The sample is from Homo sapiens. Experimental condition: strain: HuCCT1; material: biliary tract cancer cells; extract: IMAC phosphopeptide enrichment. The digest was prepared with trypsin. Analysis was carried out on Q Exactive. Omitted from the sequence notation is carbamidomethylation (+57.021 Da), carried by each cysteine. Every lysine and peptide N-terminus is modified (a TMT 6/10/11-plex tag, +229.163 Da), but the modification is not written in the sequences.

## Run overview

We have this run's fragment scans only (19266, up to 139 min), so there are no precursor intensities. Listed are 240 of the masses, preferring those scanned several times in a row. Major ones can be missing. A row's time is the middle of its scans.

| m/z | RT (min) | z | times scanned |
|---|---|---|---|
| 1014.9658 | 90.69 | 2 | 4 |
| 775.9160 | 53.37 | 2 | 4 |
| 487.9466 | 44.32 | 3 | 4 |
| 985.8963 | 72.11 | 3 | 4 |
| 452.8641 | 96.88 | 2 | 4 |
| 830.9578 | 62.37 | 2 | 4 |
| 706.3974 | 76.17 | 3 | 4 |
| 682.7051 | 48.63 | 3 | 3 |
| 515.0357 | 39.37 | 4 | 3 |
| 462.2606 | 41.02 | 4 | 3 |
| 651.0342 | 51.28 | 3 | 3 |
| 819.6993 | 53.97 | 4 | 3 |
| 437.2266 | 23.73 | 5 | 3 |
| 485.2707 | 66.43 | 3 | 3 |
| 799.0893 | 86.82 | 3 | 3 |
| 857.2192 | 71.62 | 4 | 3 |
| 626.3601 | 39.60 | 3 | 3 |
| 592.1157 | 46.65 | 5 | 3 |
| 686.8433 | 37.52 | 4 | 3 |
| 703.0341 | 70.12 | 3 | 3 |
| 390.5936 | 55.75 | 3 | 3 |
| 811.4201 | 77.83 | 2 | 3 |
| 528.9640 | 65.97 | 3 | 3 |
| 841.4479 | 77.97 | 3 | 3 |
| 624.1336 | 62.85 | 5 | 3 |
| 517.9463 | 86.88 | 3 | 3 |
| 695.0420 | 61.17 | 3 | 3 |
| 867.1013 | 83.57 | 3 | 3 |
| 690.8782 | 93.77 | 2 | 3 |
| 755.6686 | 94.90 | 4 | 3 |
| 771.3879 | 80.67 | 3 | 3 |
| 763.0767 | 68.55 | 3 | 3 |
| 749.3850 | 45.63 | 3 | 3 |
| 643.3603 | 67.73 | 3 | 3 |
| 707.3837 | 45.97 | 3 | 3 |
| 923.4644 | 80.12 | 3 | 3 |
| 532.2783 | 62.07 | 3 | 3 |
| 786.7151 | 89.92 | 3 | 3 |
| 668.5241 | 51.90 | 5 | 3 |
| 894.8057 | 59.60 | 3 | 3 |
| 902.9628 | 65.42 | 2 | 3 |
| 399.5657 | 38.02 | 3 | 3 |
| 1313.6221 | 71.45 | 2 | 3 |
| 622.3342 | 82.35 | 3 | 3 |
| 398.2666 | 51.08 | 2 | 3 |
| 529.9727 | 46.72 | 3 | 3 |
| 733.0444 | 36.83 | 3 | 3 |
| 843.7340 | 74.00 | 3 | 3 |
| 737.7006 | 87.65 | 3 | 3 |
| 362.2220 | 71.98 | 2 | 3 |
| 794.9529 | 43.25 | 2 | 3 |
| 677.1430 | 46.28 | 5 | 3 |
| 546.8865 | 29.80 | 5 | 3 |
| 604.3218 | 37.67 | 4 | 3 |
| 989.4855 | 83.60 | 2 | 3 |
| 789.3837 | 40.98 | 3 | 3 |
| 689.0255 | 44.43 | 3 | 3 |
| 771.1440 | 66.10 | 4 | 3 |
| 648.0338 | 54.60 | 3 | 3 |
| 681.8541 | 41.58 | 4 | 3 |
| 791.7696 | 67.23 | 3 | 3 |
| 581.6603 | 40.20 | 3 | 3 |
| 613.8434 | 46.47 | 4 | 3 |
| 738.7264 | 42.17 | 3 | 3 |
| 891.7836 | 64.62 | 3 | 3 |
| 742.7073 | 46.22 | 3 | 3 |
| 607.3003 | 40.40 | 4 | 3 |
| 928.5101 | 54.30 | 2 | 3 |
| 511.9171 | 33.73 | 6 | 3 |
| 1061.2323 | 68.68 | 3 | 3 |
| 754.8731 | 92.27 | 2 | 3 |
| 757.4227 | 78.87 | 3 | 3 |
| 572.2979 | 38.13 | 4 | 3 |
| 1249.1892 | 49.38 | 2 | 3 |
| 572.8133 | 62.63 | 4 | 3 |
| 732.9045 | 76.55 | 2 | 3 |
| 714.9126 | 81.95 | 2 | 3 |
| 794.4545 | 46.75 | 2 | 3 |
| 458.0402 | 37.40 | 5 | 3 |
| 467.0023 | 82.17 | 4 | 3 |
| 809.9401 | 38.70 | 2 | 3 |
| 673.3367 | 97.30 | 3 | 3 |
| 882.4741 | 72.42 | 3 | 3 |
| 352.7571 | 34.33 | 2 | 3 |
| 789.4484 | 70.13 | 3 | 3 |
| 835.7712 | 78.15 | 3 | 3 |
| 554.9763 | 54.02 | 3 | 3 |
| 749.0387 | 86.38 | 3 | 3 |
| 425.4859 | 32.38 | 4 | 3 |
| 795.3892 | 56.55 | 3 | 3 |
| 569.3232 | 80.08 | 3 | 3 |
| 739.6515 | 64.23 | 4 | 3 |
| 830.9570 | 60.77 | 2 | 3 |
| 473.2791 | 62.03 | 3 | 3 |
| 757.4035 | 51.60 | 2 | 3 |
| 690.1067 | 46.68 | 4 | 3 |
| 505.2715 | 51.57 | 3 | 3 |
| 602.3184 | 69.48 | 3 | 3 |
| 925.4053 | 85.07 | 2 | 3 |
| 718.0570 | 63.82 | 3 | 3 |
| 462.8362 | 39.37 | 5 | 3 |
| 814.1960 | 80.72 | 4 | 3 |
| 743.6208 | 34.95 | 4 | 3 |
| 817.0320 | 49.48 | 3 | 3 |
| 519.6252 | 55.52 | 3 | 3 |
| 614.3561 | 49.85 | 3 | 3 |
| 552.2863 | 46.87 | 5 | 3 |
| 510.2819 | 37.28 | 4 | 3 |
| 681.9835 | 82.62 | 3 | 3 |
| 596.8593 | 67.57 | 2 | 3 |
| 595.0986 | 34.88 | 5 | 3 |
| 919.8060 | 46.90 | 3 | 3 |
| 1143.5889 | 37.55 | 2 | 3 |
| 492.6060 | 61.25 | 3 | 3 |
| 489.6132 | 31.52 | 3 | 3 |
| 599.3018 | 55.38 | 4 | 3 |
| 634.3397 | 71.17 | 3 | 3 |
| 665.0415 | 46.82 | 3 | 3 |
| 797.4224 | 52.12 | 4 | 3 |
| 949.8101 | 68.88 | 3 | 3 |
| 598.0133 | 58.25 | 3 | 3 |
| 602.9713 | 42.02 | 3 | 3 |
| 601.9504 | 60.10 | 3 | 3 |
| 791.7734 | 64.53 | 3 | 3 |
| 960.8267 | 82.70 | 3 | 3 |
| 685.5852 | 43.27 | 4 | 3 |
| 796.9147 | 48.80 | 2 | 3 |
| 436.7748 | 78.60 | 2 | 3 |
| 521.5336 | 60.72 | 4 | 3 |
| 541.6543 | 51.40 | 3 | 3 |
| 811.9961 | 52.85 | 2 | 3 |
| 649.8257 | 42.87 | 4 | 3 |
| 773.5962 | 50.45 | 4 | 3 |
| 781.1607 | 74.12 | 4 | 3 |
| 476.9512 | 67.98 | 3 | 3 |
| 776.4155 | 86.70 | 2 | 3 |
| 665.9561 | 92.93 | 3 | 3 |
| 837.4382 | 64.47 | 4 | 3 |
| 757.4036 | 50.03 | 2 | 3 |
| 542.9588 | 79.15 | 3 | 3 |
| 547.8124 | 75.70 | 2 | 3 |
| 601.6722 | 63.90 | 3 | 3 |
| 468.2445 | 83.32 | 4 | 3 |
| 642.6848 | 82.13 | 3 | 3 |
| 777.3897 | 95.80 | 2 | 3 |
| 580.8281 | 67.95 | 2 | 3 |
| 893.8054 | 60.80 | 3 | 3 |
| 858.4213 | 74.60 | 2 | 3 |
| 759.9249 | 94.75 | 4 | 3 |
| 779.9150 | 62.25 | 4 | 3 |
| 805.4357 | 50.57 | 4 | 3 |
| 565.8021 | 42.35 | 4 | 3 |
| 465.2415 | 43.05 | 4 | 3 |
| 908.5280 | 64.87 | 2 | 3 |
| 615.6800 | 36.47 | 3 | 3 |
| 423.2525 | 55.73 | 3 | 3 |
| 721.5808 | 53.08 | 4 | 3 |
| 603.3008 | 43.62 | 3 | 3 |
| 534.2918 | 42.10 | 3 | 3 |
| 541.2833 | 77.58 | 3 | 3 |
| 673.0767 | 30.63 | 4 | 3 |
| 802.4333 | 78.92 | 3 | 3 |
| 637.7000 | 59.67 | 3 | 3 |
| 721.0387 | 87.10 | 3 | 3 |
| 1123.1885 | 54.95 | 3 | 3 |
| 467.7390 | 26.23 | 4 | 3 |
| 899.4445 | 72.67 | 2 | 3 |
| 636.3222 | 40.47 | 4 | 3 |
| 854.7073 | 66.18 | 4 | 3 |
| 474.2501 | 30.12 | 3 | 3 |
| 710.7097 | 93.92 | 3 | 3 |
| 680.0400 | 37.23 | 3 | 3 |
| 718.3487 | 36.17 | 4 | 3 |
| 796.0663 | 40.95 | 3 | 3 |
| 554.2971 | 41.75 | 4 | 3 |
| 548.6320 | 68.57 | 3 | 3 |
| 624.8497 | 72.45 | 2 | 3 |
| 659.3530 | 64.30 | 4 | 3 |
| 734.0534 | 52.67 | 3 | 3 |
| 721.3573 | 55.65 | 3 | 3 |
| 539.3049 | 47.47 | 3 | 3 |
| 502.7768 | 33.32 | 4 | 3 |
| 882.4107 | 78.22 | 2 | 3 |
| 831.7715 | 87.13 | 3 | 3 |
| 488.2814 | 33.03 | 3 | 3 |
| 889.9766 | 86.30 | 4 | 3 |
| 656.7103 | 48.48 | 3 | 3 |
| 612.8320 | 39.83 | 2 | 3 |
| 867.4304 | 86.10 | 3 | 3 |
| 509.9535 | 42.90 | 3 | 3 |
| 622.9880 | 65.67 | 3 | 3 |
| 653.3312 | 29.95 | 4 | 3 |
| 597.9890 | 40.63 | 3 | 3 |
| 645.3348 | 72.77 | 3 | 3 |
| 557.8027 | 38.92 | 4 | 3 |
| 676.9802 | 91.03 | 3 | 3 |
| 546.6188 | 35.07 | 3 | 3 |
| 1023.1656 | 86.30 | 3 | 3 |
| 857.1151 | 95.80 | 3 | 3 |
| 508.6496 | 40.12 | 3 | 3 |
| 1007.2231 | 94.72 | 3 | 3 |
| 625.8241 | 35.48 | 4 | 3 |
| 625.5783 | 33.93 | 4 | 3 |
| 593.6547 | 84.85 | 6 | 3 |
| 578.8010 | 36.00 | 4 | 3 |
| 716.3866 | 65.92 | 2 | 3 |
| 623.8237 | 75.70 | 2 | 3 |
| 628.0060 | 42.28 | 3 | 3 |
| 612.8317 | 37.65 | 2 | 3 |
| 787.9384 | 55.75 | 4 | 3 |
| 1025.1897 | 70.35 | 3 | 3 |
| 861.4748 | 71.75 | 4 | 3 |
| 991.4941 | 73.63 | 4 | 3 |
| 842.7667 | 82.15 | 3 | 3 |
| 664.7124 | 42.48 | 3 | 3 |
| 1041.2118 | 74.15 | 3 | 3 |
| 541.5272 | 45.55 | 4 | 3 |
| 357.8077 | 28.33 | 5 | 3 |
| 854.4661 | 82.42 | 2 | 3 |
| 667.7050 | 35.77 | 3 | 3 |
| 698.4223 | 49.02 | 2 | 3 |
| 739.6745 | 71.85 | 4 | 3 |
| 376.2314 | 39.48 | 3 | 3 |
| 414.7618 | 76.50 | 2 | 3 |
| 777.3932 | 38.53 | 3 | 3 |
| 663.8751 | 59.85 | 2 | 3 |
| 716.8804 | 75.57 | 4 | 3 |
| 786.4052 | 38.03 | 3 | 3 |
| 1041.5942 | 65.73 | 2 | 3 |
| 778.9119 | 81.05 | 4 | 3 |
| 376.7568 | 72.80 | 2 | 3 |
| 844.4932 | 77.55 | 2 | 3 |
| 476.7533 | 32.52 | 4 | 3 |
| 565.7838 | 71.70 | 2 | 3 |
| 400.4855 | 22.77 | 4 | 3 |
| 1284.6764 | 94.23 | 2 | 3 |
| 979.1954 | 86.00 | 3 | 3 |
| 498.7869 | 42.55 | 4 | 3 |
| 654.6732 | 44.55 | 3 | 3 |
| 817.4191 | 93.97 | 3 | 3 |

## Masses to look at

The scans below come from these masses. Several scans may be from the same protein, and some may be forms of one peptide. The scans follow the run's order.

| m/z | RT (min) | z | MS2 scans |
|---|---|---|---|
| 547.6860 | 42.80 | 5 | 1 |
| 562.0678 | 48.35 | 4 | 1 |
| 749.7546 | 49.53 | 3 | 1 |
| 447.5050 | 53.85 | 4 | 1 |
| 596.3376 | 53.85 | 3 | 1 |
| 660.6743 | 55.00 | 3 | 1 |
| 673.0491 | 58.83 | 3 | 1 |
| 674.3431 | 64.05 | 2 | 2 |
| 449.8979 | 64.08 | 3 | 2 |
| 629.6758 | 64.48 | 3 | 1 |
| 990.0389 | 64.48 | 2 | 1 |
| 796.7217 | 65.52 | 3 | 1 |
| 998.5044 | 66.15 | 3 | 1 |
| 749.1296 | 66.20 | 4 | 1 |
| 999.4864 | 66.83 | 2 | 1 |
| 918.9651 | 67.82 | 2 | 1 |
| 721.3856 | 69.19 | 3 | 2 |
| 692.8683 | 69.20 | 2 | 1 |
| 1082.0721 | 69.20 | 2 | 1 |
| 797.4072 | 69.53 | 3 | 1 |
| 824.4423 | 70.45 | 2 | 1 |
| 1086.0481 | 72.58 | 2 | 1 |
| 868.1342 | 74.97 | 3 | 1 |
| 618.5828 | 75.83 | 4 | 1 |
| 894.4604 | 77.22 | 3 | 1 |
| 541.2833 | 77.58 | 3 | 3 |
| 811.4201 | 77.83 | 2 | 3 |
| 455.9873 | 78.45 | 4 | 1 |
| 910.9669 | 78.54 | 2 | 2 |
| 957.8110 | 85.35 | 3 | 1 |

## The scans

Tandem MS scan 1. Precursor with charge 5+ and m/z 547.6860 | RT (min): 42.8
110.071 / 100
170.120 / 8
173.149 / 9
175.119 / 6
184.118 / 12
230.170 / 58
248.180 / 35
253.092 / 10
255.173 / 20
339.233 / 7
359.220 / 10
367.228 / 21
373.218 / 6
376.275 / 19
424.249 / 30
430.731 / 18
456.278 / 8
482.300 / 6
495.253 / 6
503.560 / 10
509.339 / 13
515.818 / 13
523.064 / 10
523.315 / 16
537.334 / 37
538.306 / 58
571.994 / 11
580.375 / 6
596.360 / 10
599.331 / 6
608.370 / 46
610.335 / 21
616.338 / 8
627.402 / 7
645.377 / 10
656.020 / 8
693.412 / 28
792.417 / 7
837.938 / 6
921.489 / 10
Peptide call: unknown

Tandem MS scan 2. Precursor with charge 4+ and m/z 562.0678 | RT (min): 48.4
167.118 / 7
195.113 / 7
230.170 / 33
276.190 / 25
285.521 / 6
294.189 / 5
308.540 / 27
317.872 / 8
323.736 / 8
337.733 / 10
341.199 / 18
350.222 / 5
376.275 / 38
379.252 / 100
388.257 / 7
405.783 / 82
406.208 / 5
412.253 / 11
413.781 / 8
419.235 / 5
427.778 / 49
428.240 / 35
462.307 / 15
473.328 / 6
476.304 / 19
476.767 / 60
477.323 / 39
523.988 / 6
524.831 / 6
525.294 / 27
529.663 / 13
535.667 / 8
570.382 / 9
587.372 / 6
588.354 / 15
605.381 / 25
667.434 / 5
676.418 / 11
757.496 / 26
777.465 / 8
Peptide call: SKT(ph)PPPPPQTAQTK
Confidence: 0.95
Alternative assignments: S(ph)KTPPPPPQTAQTK (prob. 0.05)
Localization is not certain.
Fragment assignments (first sequence): 167.118: internal PP-CO; 195.113: internal PP; 230.170: cleaved tag; 294.189: y3-H2O++; 337.733: b2++; 376.275: y1; 379.252: b3-H3PO4++; 419.235: b3-H2O++; 427.778: b4-H3PO4++; 428.240: b3++; 476.304: b5-H3PO4++; 476.767: b4++; 477.323: y2; 524.831: b6-H3PO4++; 525.294: b5++; 587.372: y3-H2O; 588.354: y3-NH3; 605.381: y3; 676.418: y4; 757.496: b3-H3PO4; 777.465: y5

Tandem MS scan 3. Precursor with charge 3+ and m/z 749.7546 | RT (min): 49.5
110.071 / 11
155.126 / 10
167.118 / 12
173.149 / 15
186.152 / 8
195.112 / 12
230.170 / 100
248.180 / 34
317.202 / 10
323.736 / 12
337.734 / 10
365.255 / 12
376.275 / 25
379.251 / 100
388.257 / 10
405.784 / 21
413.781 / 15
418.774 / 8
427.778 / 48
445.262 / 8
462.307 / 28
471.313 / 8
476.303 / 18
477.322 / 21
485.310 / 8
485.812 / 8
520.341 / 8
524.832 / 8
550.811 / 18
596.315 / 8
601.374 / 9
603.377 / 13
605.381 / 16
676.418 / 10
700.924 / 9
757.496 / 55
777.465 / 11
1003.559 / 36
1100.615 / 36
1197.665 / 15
Peptide call: SKT(ph)PPPPPQTAQTK picked at isotope +2
Confidence: 0.99
Fragment assignments: 167.118: internal PP-CO; 195.112: internal PP; 230.170: cleaved tag; 317.202: b1; 337.734: b2++; 376.275: y1; 379.251: b3-H3PO4++; 427.778: b4-H3PO4++; 476.303: b5-H3PO4++; 477.322: y2; 524.832: b6-H3PO4++; 605.381: y3; 676.418: y4; 757.496: b3-H3PO4; 777.465: y5

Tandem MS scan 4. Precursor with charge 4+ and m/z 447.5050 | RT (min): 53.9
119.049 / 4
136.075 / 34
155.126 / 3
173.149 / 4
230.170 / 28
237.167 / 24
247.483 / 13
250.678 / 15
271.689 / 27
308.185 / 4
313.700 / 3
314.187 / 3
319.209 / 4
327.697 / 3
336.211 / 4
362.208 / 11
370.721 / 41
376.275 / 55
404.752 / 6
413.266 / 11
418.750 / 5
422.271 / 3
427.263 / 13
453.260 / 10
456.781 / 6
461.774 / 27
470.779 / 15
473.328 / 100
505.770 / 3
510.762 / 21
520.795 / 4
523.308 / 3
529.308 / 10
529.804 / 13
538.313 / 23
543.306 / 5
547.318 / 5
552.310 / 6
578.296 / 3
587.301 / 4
Peptide call: RRES(ph)LSYIPK
Confidence: 0.98
Fragment assignments: 136.075: imm. Y; 230.170: cleaved tag; 237.167: y2++; 271.689: b2++; 327.697: b3-NH3++; 336.211: b3++; 370.721: b4-H3PO4++; 376.275: y1; 427.263: b5-H3PO4++; 470.779: b6-H3PO4++; 473.328: y2; 510.762: b6-H2O++; 552.310: b7-H3PO4++

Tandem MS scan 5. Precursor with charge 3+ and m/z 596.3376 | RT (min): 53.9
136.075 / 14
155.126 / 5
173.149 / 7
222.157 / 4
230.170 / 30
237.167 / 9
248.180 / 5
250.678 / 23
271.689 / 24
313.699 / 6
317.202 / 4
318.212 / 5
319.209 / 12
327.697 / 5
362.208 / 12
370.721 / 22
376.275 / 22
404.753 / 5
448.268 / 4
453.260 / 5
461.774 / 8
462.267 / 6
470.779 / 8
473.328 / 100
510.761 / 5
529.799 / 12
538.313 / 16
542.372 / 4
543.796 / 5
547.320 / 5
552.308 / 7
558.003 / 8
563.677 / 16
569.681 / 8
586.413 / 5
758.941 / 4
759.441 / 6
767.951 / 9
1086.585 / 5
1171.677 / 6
The same neutral mass as scan 4, in a different charge state and at about the same time. The peaks in common include scan 4's b2++, y1, y2 and y2++.
Peptide call: RRES(ph)LSYIPK
Confidence: 0.98
Fragment assignments: 136.075: imm. Y; 230.170: cleaved tag; 237.167: y2++; 271.689: b2++; 327.697: b3-NH3++; 370.721: b4-H3PO4++; 376.275: y1; 470.779: b6-H3PO4++; 473.328: y2; 510.761: b6-H2O++; 542.372: b2; 552.308: b7-H3PO4++; 563.677: p-H3PO4+++; 586.413: y3

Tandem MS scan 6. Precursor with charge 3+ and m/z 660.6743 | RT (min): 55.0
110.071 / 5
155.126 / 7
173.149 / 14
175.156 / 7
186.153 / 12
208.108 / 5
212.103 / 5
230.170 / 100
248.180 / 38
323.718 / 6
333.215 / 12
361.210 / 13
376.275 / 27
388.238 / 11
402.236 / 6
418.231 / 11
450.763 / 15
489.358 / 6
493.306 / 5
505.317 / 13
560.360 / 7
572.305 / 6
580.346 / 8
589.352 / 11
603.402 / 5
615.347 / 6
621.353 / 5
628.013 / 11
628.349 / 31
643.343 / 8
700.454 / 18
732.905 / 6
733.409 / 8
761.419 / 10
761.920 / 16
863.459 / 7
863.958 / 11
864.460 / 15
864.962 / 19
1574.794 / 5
Peptide call: MGPGAAS(ph)GGERPNLK
Confidence: 0.99
Fragment assignments: 212.103: internal GPG; 230.170: cleaved tag; 333.215: a1; 361.210: b1; 376.275: y1; 418.231: b2; 489.358: y2; 493.306: y6++; 572.305: b4; 603.402: y3; 615.347: a5; 628.013: p-H3PO4+++; 643.343: b5; 700.454: y4; 732.905: y13-H3PO4++; 733.409: y13-H3PO4++ M+1; 761.419: y14-H3PO4++; 761.920: y14-H3PO4++ M+1

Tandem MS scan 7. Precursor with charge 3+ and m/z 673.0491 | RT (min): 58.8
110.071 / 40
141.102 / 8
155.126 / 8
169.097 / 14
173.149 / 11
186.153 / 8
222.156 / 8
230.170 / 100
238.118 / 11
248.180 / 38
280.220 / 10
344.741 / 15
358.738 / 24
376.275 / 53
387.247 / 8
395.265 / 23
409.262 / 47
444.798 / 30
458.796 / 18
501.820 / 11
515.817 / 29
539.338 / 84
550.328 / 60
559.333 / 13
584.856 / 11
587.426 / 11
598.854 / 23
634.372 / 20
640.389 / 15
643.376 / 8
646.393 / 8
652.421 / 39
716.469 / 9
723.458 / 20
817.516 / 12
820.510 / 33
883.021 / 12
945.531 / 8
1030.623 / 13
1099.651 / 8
Peptide call: KETVNS(ph)PAIYK
Confidence: 0.99
Fragment assignments: 141.102: internal PA-CO; 169.097: internal PA; 230.170: cleaved tag; 358.738: b2++; 376.275: y1; 409.262: b3++; 458.796: b4++; 515.817: b5++; 539.338: y2; 550.328: b6-H3PO4++; 587.426: b1; 598.854: b7-H3PO4++; 634.372: b8-H3PO4++; 640.389: p-H3PO4+++; 652.421: y3; 716.469: b2; 723.458: y4; 817.516: b3; 820.510: y5; 1030.623: b5; 1099.651: b6-H3PO4

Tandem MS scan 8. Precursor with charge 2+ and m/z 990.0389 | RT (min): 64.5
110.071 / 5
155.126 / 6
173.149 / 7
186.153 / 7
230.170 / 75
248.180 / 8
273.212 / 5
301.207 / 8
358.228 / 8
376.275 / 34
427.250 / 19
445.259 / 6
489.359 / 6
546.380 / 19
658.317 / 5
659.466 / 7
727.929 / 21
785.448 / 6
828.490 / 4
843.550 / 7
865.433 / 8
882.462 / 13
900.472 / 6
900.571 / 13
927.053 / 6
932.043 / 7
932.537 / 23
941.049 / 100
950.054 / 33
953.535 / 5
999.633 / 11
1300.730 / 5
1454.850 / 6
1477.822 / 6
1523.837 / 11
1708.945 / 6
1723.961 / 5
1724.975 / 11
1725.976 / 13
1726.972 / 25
Peptide call: AGS(ph)PSRDVGPSLGLK
Confidence: 0.99
Fragment assignments: 230.170: cleaved tag; 273.212: a1; 301.207: b1; 358.228: b2; 376.275: y1; 427.250: b3-H3PO4; 489.359: y2; 546.380: y3; 659.466: y4; 727.929: y12++; 843.550: y6; 882.462: b7-H3PO4; 900.571: y7; 941.049: p-H3PO4++; 999.633: y8; 1454.850: y12

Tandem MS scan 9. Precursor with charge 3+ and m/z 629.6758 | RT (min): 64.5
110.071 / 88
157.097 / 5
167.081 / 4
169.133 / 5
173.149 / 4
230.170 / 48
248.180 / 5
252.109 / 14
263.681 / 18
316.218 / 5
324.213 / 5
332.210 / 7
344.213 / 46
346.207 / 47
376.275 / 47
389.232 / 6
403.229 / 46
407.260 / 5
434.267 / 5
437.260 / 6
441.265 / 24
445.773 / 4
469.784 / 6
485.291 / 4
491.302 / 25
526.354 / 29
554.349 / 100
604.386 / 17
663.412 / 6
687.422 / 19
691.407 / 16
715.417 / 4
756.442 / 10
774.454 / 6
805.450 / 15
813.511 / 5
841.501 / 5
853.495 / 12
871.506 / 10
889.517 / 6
Peptide call: NPIHNIPST(ph)LDK
Confidence: 0.85
Alternative assignments: NPIHNIPS(ph)TLDK (prob. 0.15)
Localization is not certain.
Fragment assignments (first sequence): 110.071: imm. H; 230.170: cleaved tag; 252.109: internal HN; 316.218: a1; 344.213: b1; 346.207: b4++; 376.275: y1; 403.229: b5++; 441.265: b2; 491.302: y2; 526.354: a3; 554.349: b3; 604.386: y3; 663.412: a4; 687.422: y4-H3PO4; 691.407: b4; 774.454: y5-H3PO4; 805.450: b5; 871.506: y6-H3PO4

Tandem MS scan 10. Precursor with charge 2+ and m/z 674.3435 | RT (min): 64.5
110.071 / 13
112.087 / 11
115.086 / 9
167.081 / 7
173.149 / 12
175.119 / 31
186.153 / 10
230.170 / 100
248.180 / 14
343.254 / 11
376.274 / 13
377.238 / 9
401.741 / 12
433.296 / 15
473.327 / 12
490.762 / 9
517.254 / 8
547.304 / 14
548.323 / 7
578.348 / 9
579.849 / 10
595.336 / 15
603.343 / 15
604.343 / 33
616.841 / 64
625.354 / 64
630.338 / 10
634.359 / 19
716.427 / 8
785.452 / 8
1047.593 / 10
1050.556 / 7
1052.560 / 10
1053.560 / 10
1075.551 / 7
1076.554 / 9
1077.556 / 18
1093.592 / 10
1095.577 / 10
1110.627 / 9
Peptide call: FSRLS(ph)CLR
Confidence: 0.99
Fragment assignments: 112.087: imm. R-NH3; 175.119: y1; 230.170: cleaved tag; 377.238: b1; 401.741: b5-H3PO4++; 517.254: y4-H3PO4; 603.343: b3-NH3; 625.354: p-H3PO4++; 630.338: y5-H3PO4; 716.427: b4-NH3

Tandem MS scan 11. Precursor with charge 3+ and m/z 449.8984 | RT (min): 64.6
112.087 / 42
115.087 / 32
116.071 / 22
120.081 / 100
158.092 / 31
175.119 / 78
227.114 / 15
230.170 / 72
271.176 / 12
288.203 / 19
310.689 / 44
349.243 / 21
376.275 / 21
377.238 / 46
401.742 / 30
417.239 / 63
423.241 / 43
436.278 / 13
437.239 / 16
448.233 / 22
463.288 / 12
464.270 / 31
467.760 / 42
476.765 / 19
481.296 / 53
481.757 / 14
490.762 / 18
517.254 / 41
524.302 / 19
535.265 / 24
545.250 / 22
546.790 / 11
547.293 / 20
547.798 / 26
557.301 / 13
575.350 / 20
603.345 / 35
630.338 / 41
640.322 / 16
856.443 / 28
Peptide call: FSRLS(ph)CLR
Confidence: 0.99
Fragment assignments: 112.087: imm. R-NH3; 120.081: imm. F; 158.092: y1-NH3; 175.119: y1; 230.170: cleaved tag; 271.176: y2-NH3; 288.203: y2; 310.689: b3++; 349.243: a1; 377.238: b1; 401.742: b5-H3PO4++; 417.239: p-H3PO4+++; 436.278: a2; 437.239: y7-H3PO4++; 448.233: y3; 464.270: b2; 481.757: b6-H3PO4++; 517.254: y4-H3PO4; 603.345: b3-NH3; 630.338: y5-H3PO4

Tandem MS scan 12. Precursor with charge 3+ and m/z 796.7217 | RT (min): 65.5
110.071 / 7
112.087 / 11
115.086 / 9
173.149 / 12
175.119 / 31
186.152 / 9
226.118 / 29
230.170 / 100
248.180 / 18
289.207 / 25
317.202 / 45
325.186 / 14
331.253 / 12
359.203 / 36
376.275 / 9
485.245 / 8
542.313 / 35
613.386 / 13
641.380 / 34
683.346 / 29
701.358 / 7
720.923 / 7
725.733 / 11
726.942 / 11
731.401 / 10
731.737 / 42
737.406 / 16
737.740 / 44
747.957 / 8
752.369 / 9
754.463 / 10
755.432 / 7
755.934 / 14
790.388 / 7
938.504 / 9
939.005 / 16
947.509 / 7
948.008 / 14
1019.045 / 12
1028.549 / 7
Peptide call: SPQVLGSSLSVRS(ph)PTGS(ph)PSR
Confidence: 0.70
Alternative assignments: SPQVLGS(ph)SLSVRSPTGS(ph)PSR (prob. 0.10); SPQVLGSS(ph)LSVRSPTGS(ph)PSR (prob. 0.05)
Localization is not certain.
Fragment assignments (first sequence): 112.087: imm. R-NH3; 175.119: y1; 230.170: cleaved tag; 289.207: a1; 317.202: b1; 325.186: internal PQV; 359.203: y3; 485.245: y5-H3PO4; 542.313: b3; 613.386: a4; 641.380: b4; 683.346: y7-H3PO4; 720.923: b12++; 754.463: b5; 755.432: b13-H3PO4++

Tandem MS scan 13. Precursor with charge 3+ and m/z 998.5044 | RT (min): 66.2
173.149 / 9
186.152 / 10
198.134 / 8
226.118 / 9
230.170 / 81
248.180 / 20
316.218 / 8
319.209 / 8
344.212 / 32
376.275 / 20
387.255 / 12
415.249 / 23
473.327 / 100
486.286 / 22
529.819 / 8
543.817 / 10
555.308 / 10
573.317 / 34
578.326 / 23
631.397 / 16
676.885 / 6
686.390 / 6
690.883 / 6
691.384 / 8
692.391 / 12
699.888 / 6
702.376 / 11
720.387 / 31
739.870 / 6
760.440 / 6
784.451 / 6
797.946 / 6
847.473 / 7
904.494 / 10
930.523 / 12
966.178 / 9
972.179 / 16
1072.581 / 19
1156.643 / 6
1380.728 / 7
Peptide call: NAASFPLRS(ph)PQPVCSPAGSEGTPK
Confidence: 0.85
Alternative assignments: NAASFPLRSPQPVCS(ph)PAGSEGTPK (prob. 0.10)
Localization is not certain.
Fragment assignments (first sequence): 226.118: internal PQ; 230.170: cleaved tag; 316.218: a1; 344.212: b1; 376.275: y1; 387.255: a2; 415.249: b2; 473.327: y2; 486.286: b3; 543.817: b8++; 555.308: b4-H2O; 573.317: b4; 578.326: b9-H3PO4++; 631.397: y4; 690.883: b11-H3PO4++; 691.384: b11-H3PO4++ M+1; 692.391: a5; 702.376: b5-H2O; 720.387: b5; 739.870: b11++; 760.440: y5; 847.473: y6; 904.494: y7; 930.523: b7; 1072.581: y9

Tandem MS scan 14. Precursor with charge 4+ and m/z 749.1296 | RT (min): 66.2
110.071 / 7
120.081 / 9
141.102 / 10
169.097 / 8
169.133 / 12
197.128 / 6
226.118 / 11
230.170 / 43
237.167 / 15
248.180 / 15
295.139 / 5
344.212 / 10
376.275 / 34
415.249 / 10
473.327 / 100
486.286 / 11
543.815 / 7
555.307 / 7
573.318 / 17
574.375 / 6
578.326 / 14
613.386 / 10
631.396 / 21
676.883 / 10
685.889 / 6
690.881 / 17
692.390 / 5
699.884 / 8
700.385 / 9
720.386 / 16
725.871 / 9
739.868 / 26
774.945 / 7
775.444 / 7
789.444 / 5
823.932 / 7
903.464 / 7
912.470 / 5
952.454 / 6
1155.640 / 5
Same neutral mass as scan 13, in a different charge state and at about the same time. Recurring here: scan 13's b3, b4, b5, b8++, b11++, y1, y2 and y4.
Peptide call: NAASFPLRS(ph)PQPVCSPAGSEGTPK
Confidence: 0.99
Fragment assignments: 120.081: imm. F; 141.102: internal PA-CO; 169.097: internal PA; 169.133: internal PV-CO; 197.128: internal PV; 226.118: internal PQ; 230.170: cleaved tag; 237.167: y2++; 344.212: b1; 376.275: y1; 415.249: b2; 473.327: y2; 486.286: b3; 543.815: b8++; 555.307: b4-H2O; 573.318: b4; 574.375: y3; 578.326: b9-H3PO4++; 613.386: y4-H2O; 631.396: y4; 690.881: b11-H3PO4++; 692.390: a5; 720.386: b5; 739.868: b11++; 912.470: b15-H3PO4++; 952.454: b15-H2O++; 1155.640: b9-H3PO4

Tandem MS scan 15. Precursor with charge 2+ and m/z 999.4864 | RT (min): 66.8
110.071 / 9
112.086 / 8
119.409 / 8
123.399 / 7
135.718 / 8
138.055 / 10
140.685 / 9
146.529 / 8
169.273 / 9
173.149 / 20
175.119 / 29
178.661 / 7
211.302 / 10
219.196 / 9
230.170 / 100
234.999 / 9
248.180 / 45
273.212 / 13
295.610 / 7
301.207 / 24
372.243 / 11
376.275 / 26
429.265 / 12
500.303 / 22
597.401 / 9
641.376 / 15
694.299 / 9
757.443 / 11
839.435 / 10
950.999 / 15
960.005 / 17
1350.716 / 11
Peptide call: AAGALGSAS(ph)SGSMPNLAAR
Confidence: 0.35
Alternative assignments: AAGALGSASS(ph)GSMPNLAAR (prob. 0.25); AAGALGSASSGS(ph)MPNLAAR (prob. 0.20); AAGALGS(ph)ASSGSMPNLAAR (prob. 0.05)
Localization is not certain.
Fragment assignments (first sequence): 112.086: imm. R-NH3; 175.119: y1; 230.170: cleaved tag; 273.212: a1; 301.207: b1; 372.243: b2; 429.265: b3; 500.303: b4; 641.376: y6; 757.443: b7

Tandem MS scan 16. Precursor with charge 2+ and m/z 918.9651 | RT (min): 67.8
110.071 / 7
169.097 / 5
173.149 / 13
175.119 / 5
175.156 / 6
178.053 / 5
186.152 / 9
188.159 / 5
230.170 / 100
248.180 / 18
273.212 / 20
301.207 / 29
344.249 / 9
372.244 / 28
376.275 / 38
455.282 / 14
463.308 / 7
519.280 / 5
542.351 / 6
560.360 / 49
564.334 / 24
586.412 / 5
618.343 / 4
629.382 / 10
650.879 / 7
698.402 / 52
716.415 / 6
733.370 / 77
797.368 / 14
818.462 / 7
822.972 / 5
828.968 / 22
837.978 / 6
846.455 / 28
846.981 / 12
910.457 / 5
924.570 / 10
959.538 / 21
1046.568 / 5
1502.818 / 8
Peptide call: AAM(ox)YDIISS(ph)PSK
Confidence: 0.90
Alternative assignments: AAM(ox)YDIIS(ph)SPSK (prob. 0.10)
Localization is not certain.
Fragment assignments (first sequence): 230.170: cleaved tag; 273.212: a1; 301.207: b1; 344.249: a2; 372.244: b2; 376.275: y1; 455.282: b3-CH4SO; 463.308: y2; 519.280: b3; 542.351: y3-H2O; 560.360: y3; 618.343: b4-CH4SO; 629.382: y4-H3PO4; 716.415: y5-H3PO4; 733.370: b5-CH4SO; 797.368: b5; 846.455: b6-CH4SO; 910.457: b6; 959.538: b7-CH4SO; 1046.568: b8-CH4SO

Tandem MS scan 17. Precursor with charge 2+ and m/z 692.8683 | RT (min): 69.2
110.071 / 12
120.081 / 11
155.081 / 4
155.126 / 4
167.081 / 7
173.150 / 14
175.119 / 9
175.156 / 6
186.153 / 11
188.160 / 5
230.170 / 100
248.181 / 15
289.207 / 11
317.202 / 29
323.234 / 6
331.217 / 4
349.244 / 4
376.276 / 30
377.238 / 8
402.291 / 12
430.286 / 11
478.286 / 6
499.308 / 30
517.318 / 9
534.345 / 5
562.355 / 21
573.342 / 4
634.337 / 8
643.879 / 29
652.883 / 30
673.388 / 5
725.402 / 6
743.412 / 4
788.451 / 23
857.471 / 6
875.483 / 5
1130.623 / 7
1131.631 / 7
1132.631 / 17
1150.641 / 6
Peptide call: SIS(ph)PEWK
Confidence: 0.99
Fragment assignments: 230.170: cleaved tag; 289.207: a1; 317.202: b1; 376.276: y1; 402.291: a2; 430.286: b2; 499.308: b3-H3PO4; 562.355: y2; 643.879: p-H3PO4++; 673.388: y3-H2O; 725.402: b5-H3PO4; 788.451: y4; 857.471: y5-H3PO4

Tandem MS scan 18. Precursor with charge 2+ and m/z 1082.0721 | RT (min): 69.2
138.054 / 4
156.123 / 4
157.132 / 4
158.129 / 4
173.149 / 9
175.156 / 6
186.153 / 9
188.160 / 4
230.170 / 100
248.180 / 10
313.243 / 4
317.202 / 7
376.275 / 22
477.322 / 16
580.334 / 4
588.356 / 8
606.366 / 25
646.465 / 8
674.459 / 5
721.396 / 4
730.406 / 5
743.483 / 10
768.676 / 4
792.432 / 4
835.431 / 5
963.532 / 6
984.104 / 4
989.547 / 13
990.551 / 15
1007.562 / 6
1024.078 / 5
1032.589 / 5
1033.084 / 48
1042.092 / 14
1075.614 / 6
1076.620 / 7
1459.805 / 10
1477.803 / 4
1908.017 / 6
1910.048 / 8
Peptide call: SKS(ph)MDLGIADETK picked at isotope +1
Confidence: 0.99
Fragment assignments: 230.170: cleaved tag; 317.202: b1; 376.275: y1; 477.322: y2; 580.334: b7-H3PO4++; 588.356: y3-H2O; 606.366: y3; 646.465: a2; 674.459: b2; 721.396: y4; 743.483: b3-H3PO4; 792.432: y5; 989.547: b5-H3PO4; 990.551: b5-H3PO4 M+1; 1032.589: p-H3PO4++; 1033.084: p-H3PO4++ M+1; 1075.614: y8; 1076.620: y8 M+1

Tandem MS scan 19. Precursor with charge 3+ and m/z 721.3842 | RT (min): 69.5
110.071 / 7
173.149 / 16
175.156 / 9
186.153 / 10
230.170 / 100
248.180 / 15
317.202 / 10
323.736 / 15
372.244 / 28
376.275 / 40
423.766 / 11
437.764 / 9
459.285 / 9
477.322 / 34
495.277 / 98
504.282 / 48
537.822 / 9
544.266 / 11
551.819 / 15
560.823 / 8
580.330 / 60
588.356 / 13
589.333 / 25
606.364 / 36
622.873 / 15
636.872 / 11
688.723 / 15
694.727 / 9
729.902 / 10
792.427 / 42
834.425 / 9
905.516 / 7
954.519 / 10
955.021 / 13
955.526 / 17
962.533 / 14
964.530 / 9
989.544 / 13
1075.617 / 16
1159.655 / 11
Peptide call: SKS(ph)MDLGIADETK
Confidence: 0.90
Alternative assignments: S(ph)KSMDLGIADETK (prob. 0.10)
Localization is not certain.
Fragment assignments (first sequence): 230.170: cleaved tag; 317.202: b1; 372.244: b3-H3PO4++; 376.275: y1; 437.764: b4-H3PO4++; 477.322: y2; 495.277: b5-H3PO4++; 544.266: b5++; 551.819: b6-H3PO4++; 580.330: b7-H3PO4++; 588.356: y3-H2O; 589.333: y3-NH3; 606.364: y3; 636.872: b8-H3PO4++; 688.723: p-H3PO4+++; 729.902: b10-H3PO4++; 792.427: y5; 905.516: y6; 962.533: y7; 989.544: b5-H3PO4; 1075.617: y8; 1159.655: b7-H3PO4

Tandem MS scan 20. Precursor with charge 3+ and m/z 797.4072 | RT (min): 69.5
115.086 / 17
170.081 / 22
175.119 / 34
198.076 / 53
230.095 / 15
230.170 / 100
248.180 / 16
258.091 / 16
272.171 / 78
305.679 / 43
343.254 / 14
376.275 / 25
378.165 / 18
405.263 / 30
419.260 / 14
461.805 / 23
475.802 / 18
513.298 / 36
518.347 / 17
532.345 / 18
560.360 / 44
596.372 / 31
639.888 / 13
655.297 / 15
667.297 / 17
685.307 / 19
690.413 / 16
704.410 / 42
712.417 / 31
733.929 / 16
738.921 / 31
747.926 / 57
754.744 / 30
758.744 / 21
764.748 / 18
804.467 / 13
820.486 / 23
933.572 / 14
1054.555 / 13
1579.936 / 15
Peptide call: GSRPPLILQSQSLPCSS(ph)PR picked at isotope +1
Confidence: 0.70
Alternative assignments: GSRPPLILQSQ(deam)S(ph)LPCSSPR (prob. 0.10); GSRPPLILQSQSLPCS(ph)SPR picked at isotope +1 (prob. 0.10)
Fragment assignments (first sequence): 175.119: y1; 230.170: cleaved tag; 272.171: y2; 305.679: b4-NH3++; 419.260: b6++; 475.802: b7++; 513.298: b3-NH3; 532.345: b8++; 596.372: b9++; 639.888: b10++; 685.307: y6-H3PO4; 738.921: b12-NH3++; 820.486: b6-NH3; 933.572: b7-NH3

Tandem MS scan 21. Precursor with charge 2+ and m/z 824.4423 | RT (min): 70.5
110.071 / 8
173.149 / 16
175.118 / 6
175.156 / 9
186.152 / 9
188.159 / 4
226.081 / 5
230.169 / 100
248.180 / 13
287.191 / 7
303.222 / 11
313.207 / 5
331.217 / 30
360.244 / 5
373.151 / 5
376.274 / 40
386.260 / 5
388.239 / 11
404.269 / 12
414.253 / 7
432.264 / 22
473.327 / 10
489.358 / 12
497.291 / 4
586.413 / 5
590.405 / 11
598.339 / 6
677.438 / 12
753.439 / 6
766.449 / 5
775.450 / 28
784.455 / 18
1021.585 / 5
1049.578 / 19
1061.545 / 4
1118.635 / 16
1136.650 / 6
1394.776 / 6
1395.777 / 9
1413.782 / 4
Peptide call: TTPS(ph)QFSTLK
Confidence: 0.95
Fragment assignments: 230.169: cleaved tag; 303.222: a1; 331.217: b1; 376.274: y1; 404.269: a2; 414.253: b2-H2O; 432.264: b2; 489.358: y2; 590.405: y3; 598.339: b4-H3PO4; 677.438: y4; 775.450: p-H3PO4++; 1021.585: y7-H3PO4; 1061.545: b8-H3PO4; 1118.635: y8-H3PO4

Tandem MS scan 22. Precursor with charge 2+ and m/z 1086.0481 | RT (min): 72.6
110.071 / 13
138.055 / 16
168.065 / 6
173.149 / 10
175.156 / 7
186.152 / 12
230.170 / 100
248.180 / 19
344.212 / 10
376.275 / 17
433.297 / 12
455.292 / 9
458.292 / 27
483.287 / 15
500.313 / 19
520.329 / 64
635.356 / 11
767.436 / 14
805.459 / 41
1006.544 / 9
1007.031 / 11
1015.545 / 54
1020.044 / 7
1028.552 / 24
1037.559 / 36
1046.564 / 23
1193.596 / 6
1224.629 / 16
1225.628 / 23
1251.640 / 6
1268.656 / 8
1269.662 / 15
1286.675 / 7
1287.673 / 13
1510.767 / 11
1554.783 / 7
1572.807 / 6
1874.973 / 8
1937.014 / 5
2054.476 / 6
Peptide call: NRPTS(ph)ISWDGLDSGK
Confidence: 0.65
Alternative assignments: NRPT(ph)SISWDGLDSGK (prob. 0.35)
Localization is not certain.
Fragment assignments (first sequence): 230.170: cleaved tag; 344.212: b1; 376.275: y1; 433.297: y2; 483.287: b2-NH3; 500.313: b2; 520.329: y3; 635.356: y4; 767.436: b5-H3PO4; 805.459: y6; 1193.596: y9; 1268.656: b9-H3PO4

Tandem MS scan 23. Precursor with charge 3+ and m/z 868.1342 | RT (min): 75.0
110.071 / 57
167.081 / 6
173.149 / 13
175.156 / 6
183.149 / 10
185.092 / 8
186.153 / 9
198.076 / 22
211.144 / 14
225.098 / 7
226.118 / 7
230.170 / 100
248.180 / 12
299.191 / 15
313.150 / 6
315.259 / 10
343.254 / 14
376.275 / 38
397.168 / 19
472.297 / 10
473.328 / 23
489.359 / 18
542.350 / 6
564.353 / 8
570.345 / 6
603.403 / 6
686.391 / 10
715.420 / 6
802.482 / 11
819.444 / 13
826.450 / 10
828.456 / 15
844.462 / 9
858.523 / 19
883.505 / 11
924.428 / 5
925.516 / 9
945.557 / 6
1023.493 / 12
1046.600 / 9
Peptide call: SPTLSQ(deam)VHS(ph)PLVTSPSANLK
Confidence: 0.85
Fragment assignments: 110.071: imm. H; 230.170: cleaved tag; 376.275: y1; 489.359: y2; 603.403: y3; 715.420: b5; 826.450: b6-H2O; 844.462: b6; 858.523: y6; 925.516: b7-H2O; 945.557: y7; 1046.600: y8

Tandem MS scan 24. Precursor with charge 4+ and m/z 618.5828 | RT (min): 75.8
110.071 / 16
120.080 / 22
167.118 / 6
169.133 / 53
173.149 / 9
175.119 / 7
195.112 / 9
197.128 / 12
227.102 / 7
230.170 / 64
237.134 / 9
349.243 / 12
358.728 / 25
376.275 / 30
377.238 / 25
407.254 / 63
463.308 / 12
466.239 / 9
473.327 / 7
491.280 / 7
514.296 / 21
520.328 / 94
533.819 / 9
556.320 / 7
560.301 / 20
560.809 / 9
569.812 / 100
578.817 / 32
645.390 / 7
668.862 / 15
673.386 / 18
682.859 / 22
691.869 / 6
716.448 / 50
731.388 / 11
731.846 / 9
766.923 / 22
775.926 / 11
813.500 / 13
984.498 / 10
Peptide call: FNS(ph)LPRPDPEPVPPVGSK
Confidence: 0.99
Fragment assignments: 120.080: imm. F; 167.118: internal PP-CO; 169.133: internal PV-CO; 195.112: internal PP; 197.128: internal PV; 227.102: internal PE; 230.170: cleaved tag; 349.243: a1; 358.728: y5++; 376.275: y1; 377.238: b1; 407.254: y6++; 463.308: y2; 466.239: internal PRPD; 491.280: b2; 520.328: y3; 560.301: b3-H3PO4; 569.812: b8-H3PO4++; 673.386: b4-H3PO4; 682.859: b10-H3PO4++; 716.448: y5; 731.388: b11-H3PO4++; 731.846: b10++; 813.500: y6

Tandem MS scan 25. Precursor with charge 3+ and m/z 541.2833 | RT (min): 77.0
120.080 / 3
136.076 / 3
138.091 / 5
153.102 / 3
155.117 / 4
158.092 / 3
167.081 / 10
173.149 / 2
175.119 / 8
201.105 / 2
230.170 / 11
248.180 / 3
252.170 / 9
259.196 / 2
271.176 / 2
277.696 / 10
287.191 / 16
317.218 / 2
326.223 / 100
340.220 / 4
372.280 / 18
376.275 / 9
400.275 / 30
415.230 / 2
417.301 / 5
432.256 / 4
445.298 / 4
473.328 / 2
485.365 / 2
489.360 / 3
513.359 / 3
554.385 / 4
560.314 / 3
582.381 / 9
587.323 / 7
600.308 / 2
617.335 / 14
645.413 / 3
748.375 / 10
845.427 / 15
Peptide call: GLLS(ph)PPMGQSGLR
Confidence: 0.99
Fragment assignments: 158.092: y1-NH3; 175.119: y1; 230.170: cleaved tag; 259.196: a1; 271.176: y2-NH3; 287.191: b1; 372.280: a2; 400.275: b2; 415.230: y4-NH3; 432.256: y4; 485.365: a3; 513.359: b3; 560.314: y5; 582.381: b4-H3PO4; 600.308: y6-NH3; 617.335: y6; 748.375: y7; 845.427: y8

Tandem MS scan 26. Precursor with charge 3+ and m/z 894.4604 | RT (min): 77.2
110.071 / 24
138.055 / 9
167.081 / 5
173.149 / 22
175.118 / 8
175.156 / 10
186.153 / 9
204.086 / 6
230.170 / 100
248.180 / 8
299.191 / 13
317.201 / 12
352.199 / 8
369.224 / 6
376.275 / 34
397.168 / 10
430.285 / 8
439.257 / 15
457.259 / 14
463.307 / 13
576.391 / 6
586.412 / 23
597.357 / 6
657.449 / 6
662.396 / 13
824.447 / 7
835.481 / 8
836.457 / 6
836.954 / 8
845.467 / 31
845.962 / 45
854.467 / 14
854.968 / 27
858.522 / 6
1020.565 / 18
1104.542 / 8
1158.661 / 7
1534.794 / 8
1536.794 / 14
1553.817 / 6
Peptide call: S(ph)PTLSQVHS(ph)PLVTSPSANLK
Confidence: 0.15
Alternative assignments: S(ph)PTLSQVHSPLVTS(ph)PSANLK (prob. 0.10); SPTLS(ph)QVHS(ph)PLVTSPSANLK (prob. 0.05); SPTLSQVHS(ph)PLVTS(ph)PSANLK (prob. 0.05)
Localization is not certain.
Fragment assignments (first sequence): 110.071: imm. H; 230.170: cleaved tag; 376.275: y1; 397.168: b1; 858.522: y6

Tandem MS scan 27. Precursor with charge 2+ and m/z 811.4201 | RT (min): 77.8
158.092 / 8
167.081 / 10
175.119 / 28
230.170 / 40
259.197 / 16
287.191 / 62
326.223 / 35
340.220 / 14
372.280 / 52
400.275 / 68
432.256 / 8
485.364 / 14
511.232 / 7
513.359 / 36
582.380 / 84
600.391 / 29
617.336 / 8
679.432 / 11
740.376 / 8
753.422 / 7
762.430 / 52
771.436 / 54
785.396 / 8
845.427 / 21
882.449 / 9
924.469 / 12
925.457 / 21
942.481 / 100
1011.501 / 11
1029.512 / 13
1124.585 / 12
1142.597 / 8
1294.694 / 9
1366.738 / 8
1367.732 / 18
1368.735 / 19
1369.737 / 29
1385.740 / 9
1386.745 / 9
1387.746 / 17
The same neutral mass as scan 25, in a different charge state. The peaks in common include scan 25's b1, b2, b3, y1, y4, y6 and y8.
Peptide call: GLLS(ph)PPMGQSGLR
Confidence: 0.99
Fragment assignments: 158.092: y1-NH3; 175.119: y1; 230.170: cleaved tag; 259.197: a1; 287.191: b1; 372.280: a2; 400.275: b2; 432.256: y4; 485.364: a3; 511.232: internal PPMGQ; 513.359: b3; 582.380: b4-H3PO4; 617.336: y6; 679.432: b5-H3PO4; 762.430: p-H3PO4++; 845.427: y8; 924.469: y9-H2O; 925.457: y9-NH3; 942.481: y9; 1011.501: y10-H3PO4; 1124.585: y11-H3PO4

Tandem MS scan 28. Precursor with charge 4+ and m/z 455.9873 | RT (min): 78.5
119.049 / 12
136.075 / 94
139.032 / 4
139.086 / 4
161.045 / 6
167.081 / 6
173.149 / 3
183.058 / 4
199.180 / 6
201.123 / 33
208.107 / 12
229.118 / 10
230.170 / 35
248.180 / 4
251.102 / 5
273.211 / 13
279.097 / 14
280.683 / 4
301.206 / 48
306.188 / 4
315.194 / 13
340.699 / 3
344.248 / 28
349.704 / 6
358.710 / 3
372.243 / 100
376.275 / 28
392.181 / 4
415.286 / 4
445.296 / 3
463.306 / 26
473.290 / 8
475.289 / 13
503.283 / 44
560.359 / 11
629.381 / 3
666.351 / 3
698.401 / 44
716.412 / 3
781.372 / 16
Compared with scan 16, the neutral mass is about 16.00 Da lighter. Recurring here: scan 16's b1, b2, y1, y2 and y3. Moved by the same mass: that scan's b3 to 503.283, b5 to 781.372.
Peptide call: AAMYDIISS(ph)PSK
Confidence: 0.95
Fragment assignments: 136.075: imm. Y; 201.123: internal IS; 229.118: internal DI; 230.170: cleaved tag; 251.102: internal YD-CO; 273.211: a1; 279.097: internal YD; 280.683: y3++; 301.206: b1; 315.194: y4-H3PO4++; 344.248: a2; 358.710: y5-H3PO4++; 372.243: b2; 376.275: y1; 392.181: internal YDI; 445.296: y2-H2O; 463.306: y2; 475.289: a3; 503.283: b3; 560.359: y3; 629.381: y4-H3PO4; 666.351: b4; 716.412: y5-H3PO4; 781.372: b5

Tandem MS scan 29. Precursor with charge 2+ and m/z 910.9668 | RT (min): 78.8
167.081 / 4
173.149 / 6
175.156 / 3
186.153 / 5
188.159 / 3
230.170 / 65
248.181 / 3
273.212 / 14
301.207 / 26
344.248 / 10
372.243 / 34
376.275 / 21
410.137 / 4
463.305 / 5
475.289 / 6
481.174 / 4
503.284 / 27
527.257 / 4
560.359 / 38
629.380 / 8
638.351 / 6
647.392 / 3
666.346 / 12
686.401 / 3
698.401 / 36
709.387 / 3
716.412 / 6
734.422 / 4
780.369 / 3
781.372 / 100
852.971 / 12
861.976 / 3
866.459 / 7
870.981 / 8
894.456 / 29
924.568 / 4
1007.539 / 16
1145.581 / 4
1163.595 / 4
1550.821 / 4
Same neutral mass as scan 28, at another charge and at about the same time. A modification may sit on another residue here, which would move the fragments between the two sites. Recurring here: that scan's b1, b2, b3, b4, b5, y1, y2 and y3.
Peptide call: AAMYDIIS(ph)SPSK
Confidence: 0.60
Alternative assignments: AAMYDIISS(ph)PSK (prob. 0.40)
Localization is not certain.
Fragment assignments (first sequence): 230.170: cleaved tag; 273.212: a1; 301.207: b1; 344.248: a2; 372.243: b2; 376.275: y1; 410.137: internal MYD; 463.305: y2; 475.289: a3; 481.174: internal AMYD; 503.284: b3; 560.359: y3; 629.380: y4-H2O; 638.351: a4; 647.392: y4; 666.346: b4; 716.412: y5-H3PO4; 781.372: b5; 861.976: p-H3PO4++; 866.459: a6; 894.456: b6; 1007.539: b7; 1163.595: b9-H3PO4

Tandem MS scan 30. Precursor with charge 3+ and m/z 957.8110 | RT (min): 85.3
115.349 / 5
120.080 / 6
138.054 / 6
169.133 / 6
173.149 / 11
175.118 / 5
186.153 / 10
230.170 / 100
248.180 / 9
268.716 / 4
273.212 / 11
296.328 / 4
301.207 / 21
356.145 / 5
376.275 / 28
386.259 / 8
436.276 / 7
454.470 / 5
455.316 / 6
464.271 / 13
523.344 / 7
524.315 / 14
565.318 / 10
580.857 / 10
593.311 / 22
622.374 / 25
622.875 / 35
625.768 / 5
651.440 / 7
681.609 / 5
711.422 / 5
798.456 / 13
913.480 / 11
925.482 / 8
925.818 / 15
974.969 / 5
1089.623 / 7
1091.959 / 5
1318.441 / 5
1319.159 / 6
Peptide call: AYEPKLT(ph)PEEMMDSSTFK
Confidence: 0.99
Fragment assignments: 120.080: imm. F; 230.170: cleaved tag; 273.212: a1; 301.207: b1; 356.145: internal PEE; 376.275: y1; 436.276: a2; 455.316: internal PK; 464.271: b2; 523.344: y2; 524.315: b5++; 565.318: a3; 580.857: b6++; 593.311: b3; 622.374: b7-H3PO4++; 622.875: b7-H3PO4++ M+1; 711.422: y4; 798.456: y5; 913.480: y6

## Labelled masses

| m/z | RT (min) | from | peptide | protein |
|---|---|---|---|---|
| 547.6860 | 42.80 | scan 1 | not assigned | - |
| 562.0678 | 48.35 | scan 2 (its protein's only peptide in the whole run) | SKT(ph)PPPPPQTAQTK (site uncertain) | APC (rests on one peptide) |
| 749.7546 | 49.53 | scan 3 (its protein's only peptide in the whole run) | SKT(ph)PPPPPQTAQTK picked at isotope +2 | APC (rests on one peptide) |
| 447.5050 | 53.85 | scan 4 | RRES(ph)LSYIPK | PLEKHG3 |
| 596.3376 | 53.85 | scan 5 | RRES(ph)LSYIPK | PLEKHG3 |
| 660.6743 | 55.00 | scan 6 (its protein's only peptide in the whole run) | MGPGAAS(ph)GGERPNLK | RAB1B (or a close relative) (rests on one peptide) |
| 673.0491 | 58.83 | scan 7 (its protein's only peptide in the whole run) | KETVNS(ph)PAIYK | UTP11 (rests on one peptide) |
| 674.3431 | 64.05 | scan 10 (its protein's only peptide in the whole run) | FSRLS(ph)CLR | SMG5 (rests on one peptide) |
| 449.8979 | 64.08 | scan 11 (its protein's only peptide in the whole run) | FSRLS(ph)CLR | SMG5 (rests on one peptide) |
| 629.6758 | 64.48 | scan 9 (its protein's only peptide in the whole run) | NPIHNIPST(ph)LDK (site uncertain) | NHS (rests on one peptide) |
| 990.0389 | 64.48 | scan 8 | AGS(ph)PSRDVGPSLGLK | PARD3 |
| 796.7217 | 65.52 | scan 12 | SPQVLGSSLSVRS(ph)PTGS(ph)PSR (site uncertain) | BCL9L |
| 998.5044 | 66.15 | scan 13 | NAASFPLRS(ph)PQPVCSPAGSEGTPK (site uncertain) | NIPBL |
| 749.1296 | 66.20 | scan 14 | NAASFPLRS(ph)PQPVCSPAGSEGTPK | NIPBL |
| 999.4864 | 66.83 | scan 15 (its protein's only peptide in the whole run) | AAGALGSAS(ph)SGSMPNLAAR (site uncertain) | FRMD4A (rests on one peptide) |
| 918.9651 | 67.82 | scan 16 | AAM(ox)YDIISS(ph)PSK (site uncertain) | NIPBL |
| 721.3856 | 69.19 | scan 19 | SKS(ph)MDLGIADETK (site uncertain) | PARD3 |
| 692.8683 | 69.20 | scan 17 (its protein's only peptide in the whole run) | SIS(ph)PEWK | MYO1C (or a close relative) (rests on one peptide) |
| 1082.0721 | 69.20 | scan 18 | SKS(ph)MDLGIADETK picked at isotope +1 | PARD3 |
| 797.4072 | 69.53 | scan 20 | GSRPPLILQSQSLPCSS(ph)PR picked at isotope +1 (modification uncertain) | NIPBL |
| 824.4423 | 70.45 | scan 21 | TTPS(ph)QFSTLK | NIPBL |
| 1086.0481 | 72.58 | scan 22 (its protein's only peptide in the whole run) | NRPTS(ph)ISWDGLDSGK (site uncertain) | PEBP1 (rests on one peptide) |
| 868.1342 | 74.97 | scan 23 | SPTLSQ(deam)VHS(ph)PLVTSPSANLK | BCL9L |
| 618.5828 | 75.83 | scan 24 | FNS(ph)LPRPDPEPVPPVGSK | PLEKHG3 |
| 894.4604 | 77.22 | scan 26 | S(ph)PTLSQVHS(ph)PLVTSPSANLK (only a guess) | BCL9L, if the peptide is right |
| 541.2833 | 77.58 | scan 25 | GLLS(ph)PPMGQSGLR | BCL9L |
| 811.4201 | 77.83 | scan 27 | GLLS(ph)PPMGQSGLR | BCL9L |
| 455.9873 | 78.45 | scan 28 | AAMYDIISS(ph)PSK | NIPBL |
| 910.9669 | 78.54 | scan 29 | AAMYDIIS(ph)SPSK (site uncertain) | NIPBL |
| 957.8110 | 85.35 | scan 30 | AYEPKLT(ph)PEEMMDSSTFK | NIPBL |

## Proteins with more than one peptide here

- Scans 4, 5 and 24: 2 peptides of Pleckstrin homology domain-containing family G member 3 (PLEKHG3, A1L390). These scans cover residues 738-747 and 757-774 of its 1219 residues.
- Scans 8, 18 and 19: 2 peptides of Partitioning defective 3 homolog (PARD3, Q8TEW0). These scans cover residues 850-862 and 871-885 of its 1356 residues.
- Scans 12, 23, 25 and 27: 3 peptides of B-cell CLL/lymphoma 9-like protein (BCL9L, Q86UU0). These scans cover residues 747-759, 934-953 and 975-994 of its 1499 residues. Scan 26 may belong here too.
- Scans 13, 14, 16, 20, 21, 28, 29 and 30: 5 peptides of Nipped-B-like protein (NIPBL, Q6KC79). These scans cover residues 266-308, 342-353, 1183-1200 and 1733-1742 of its 2804 residues.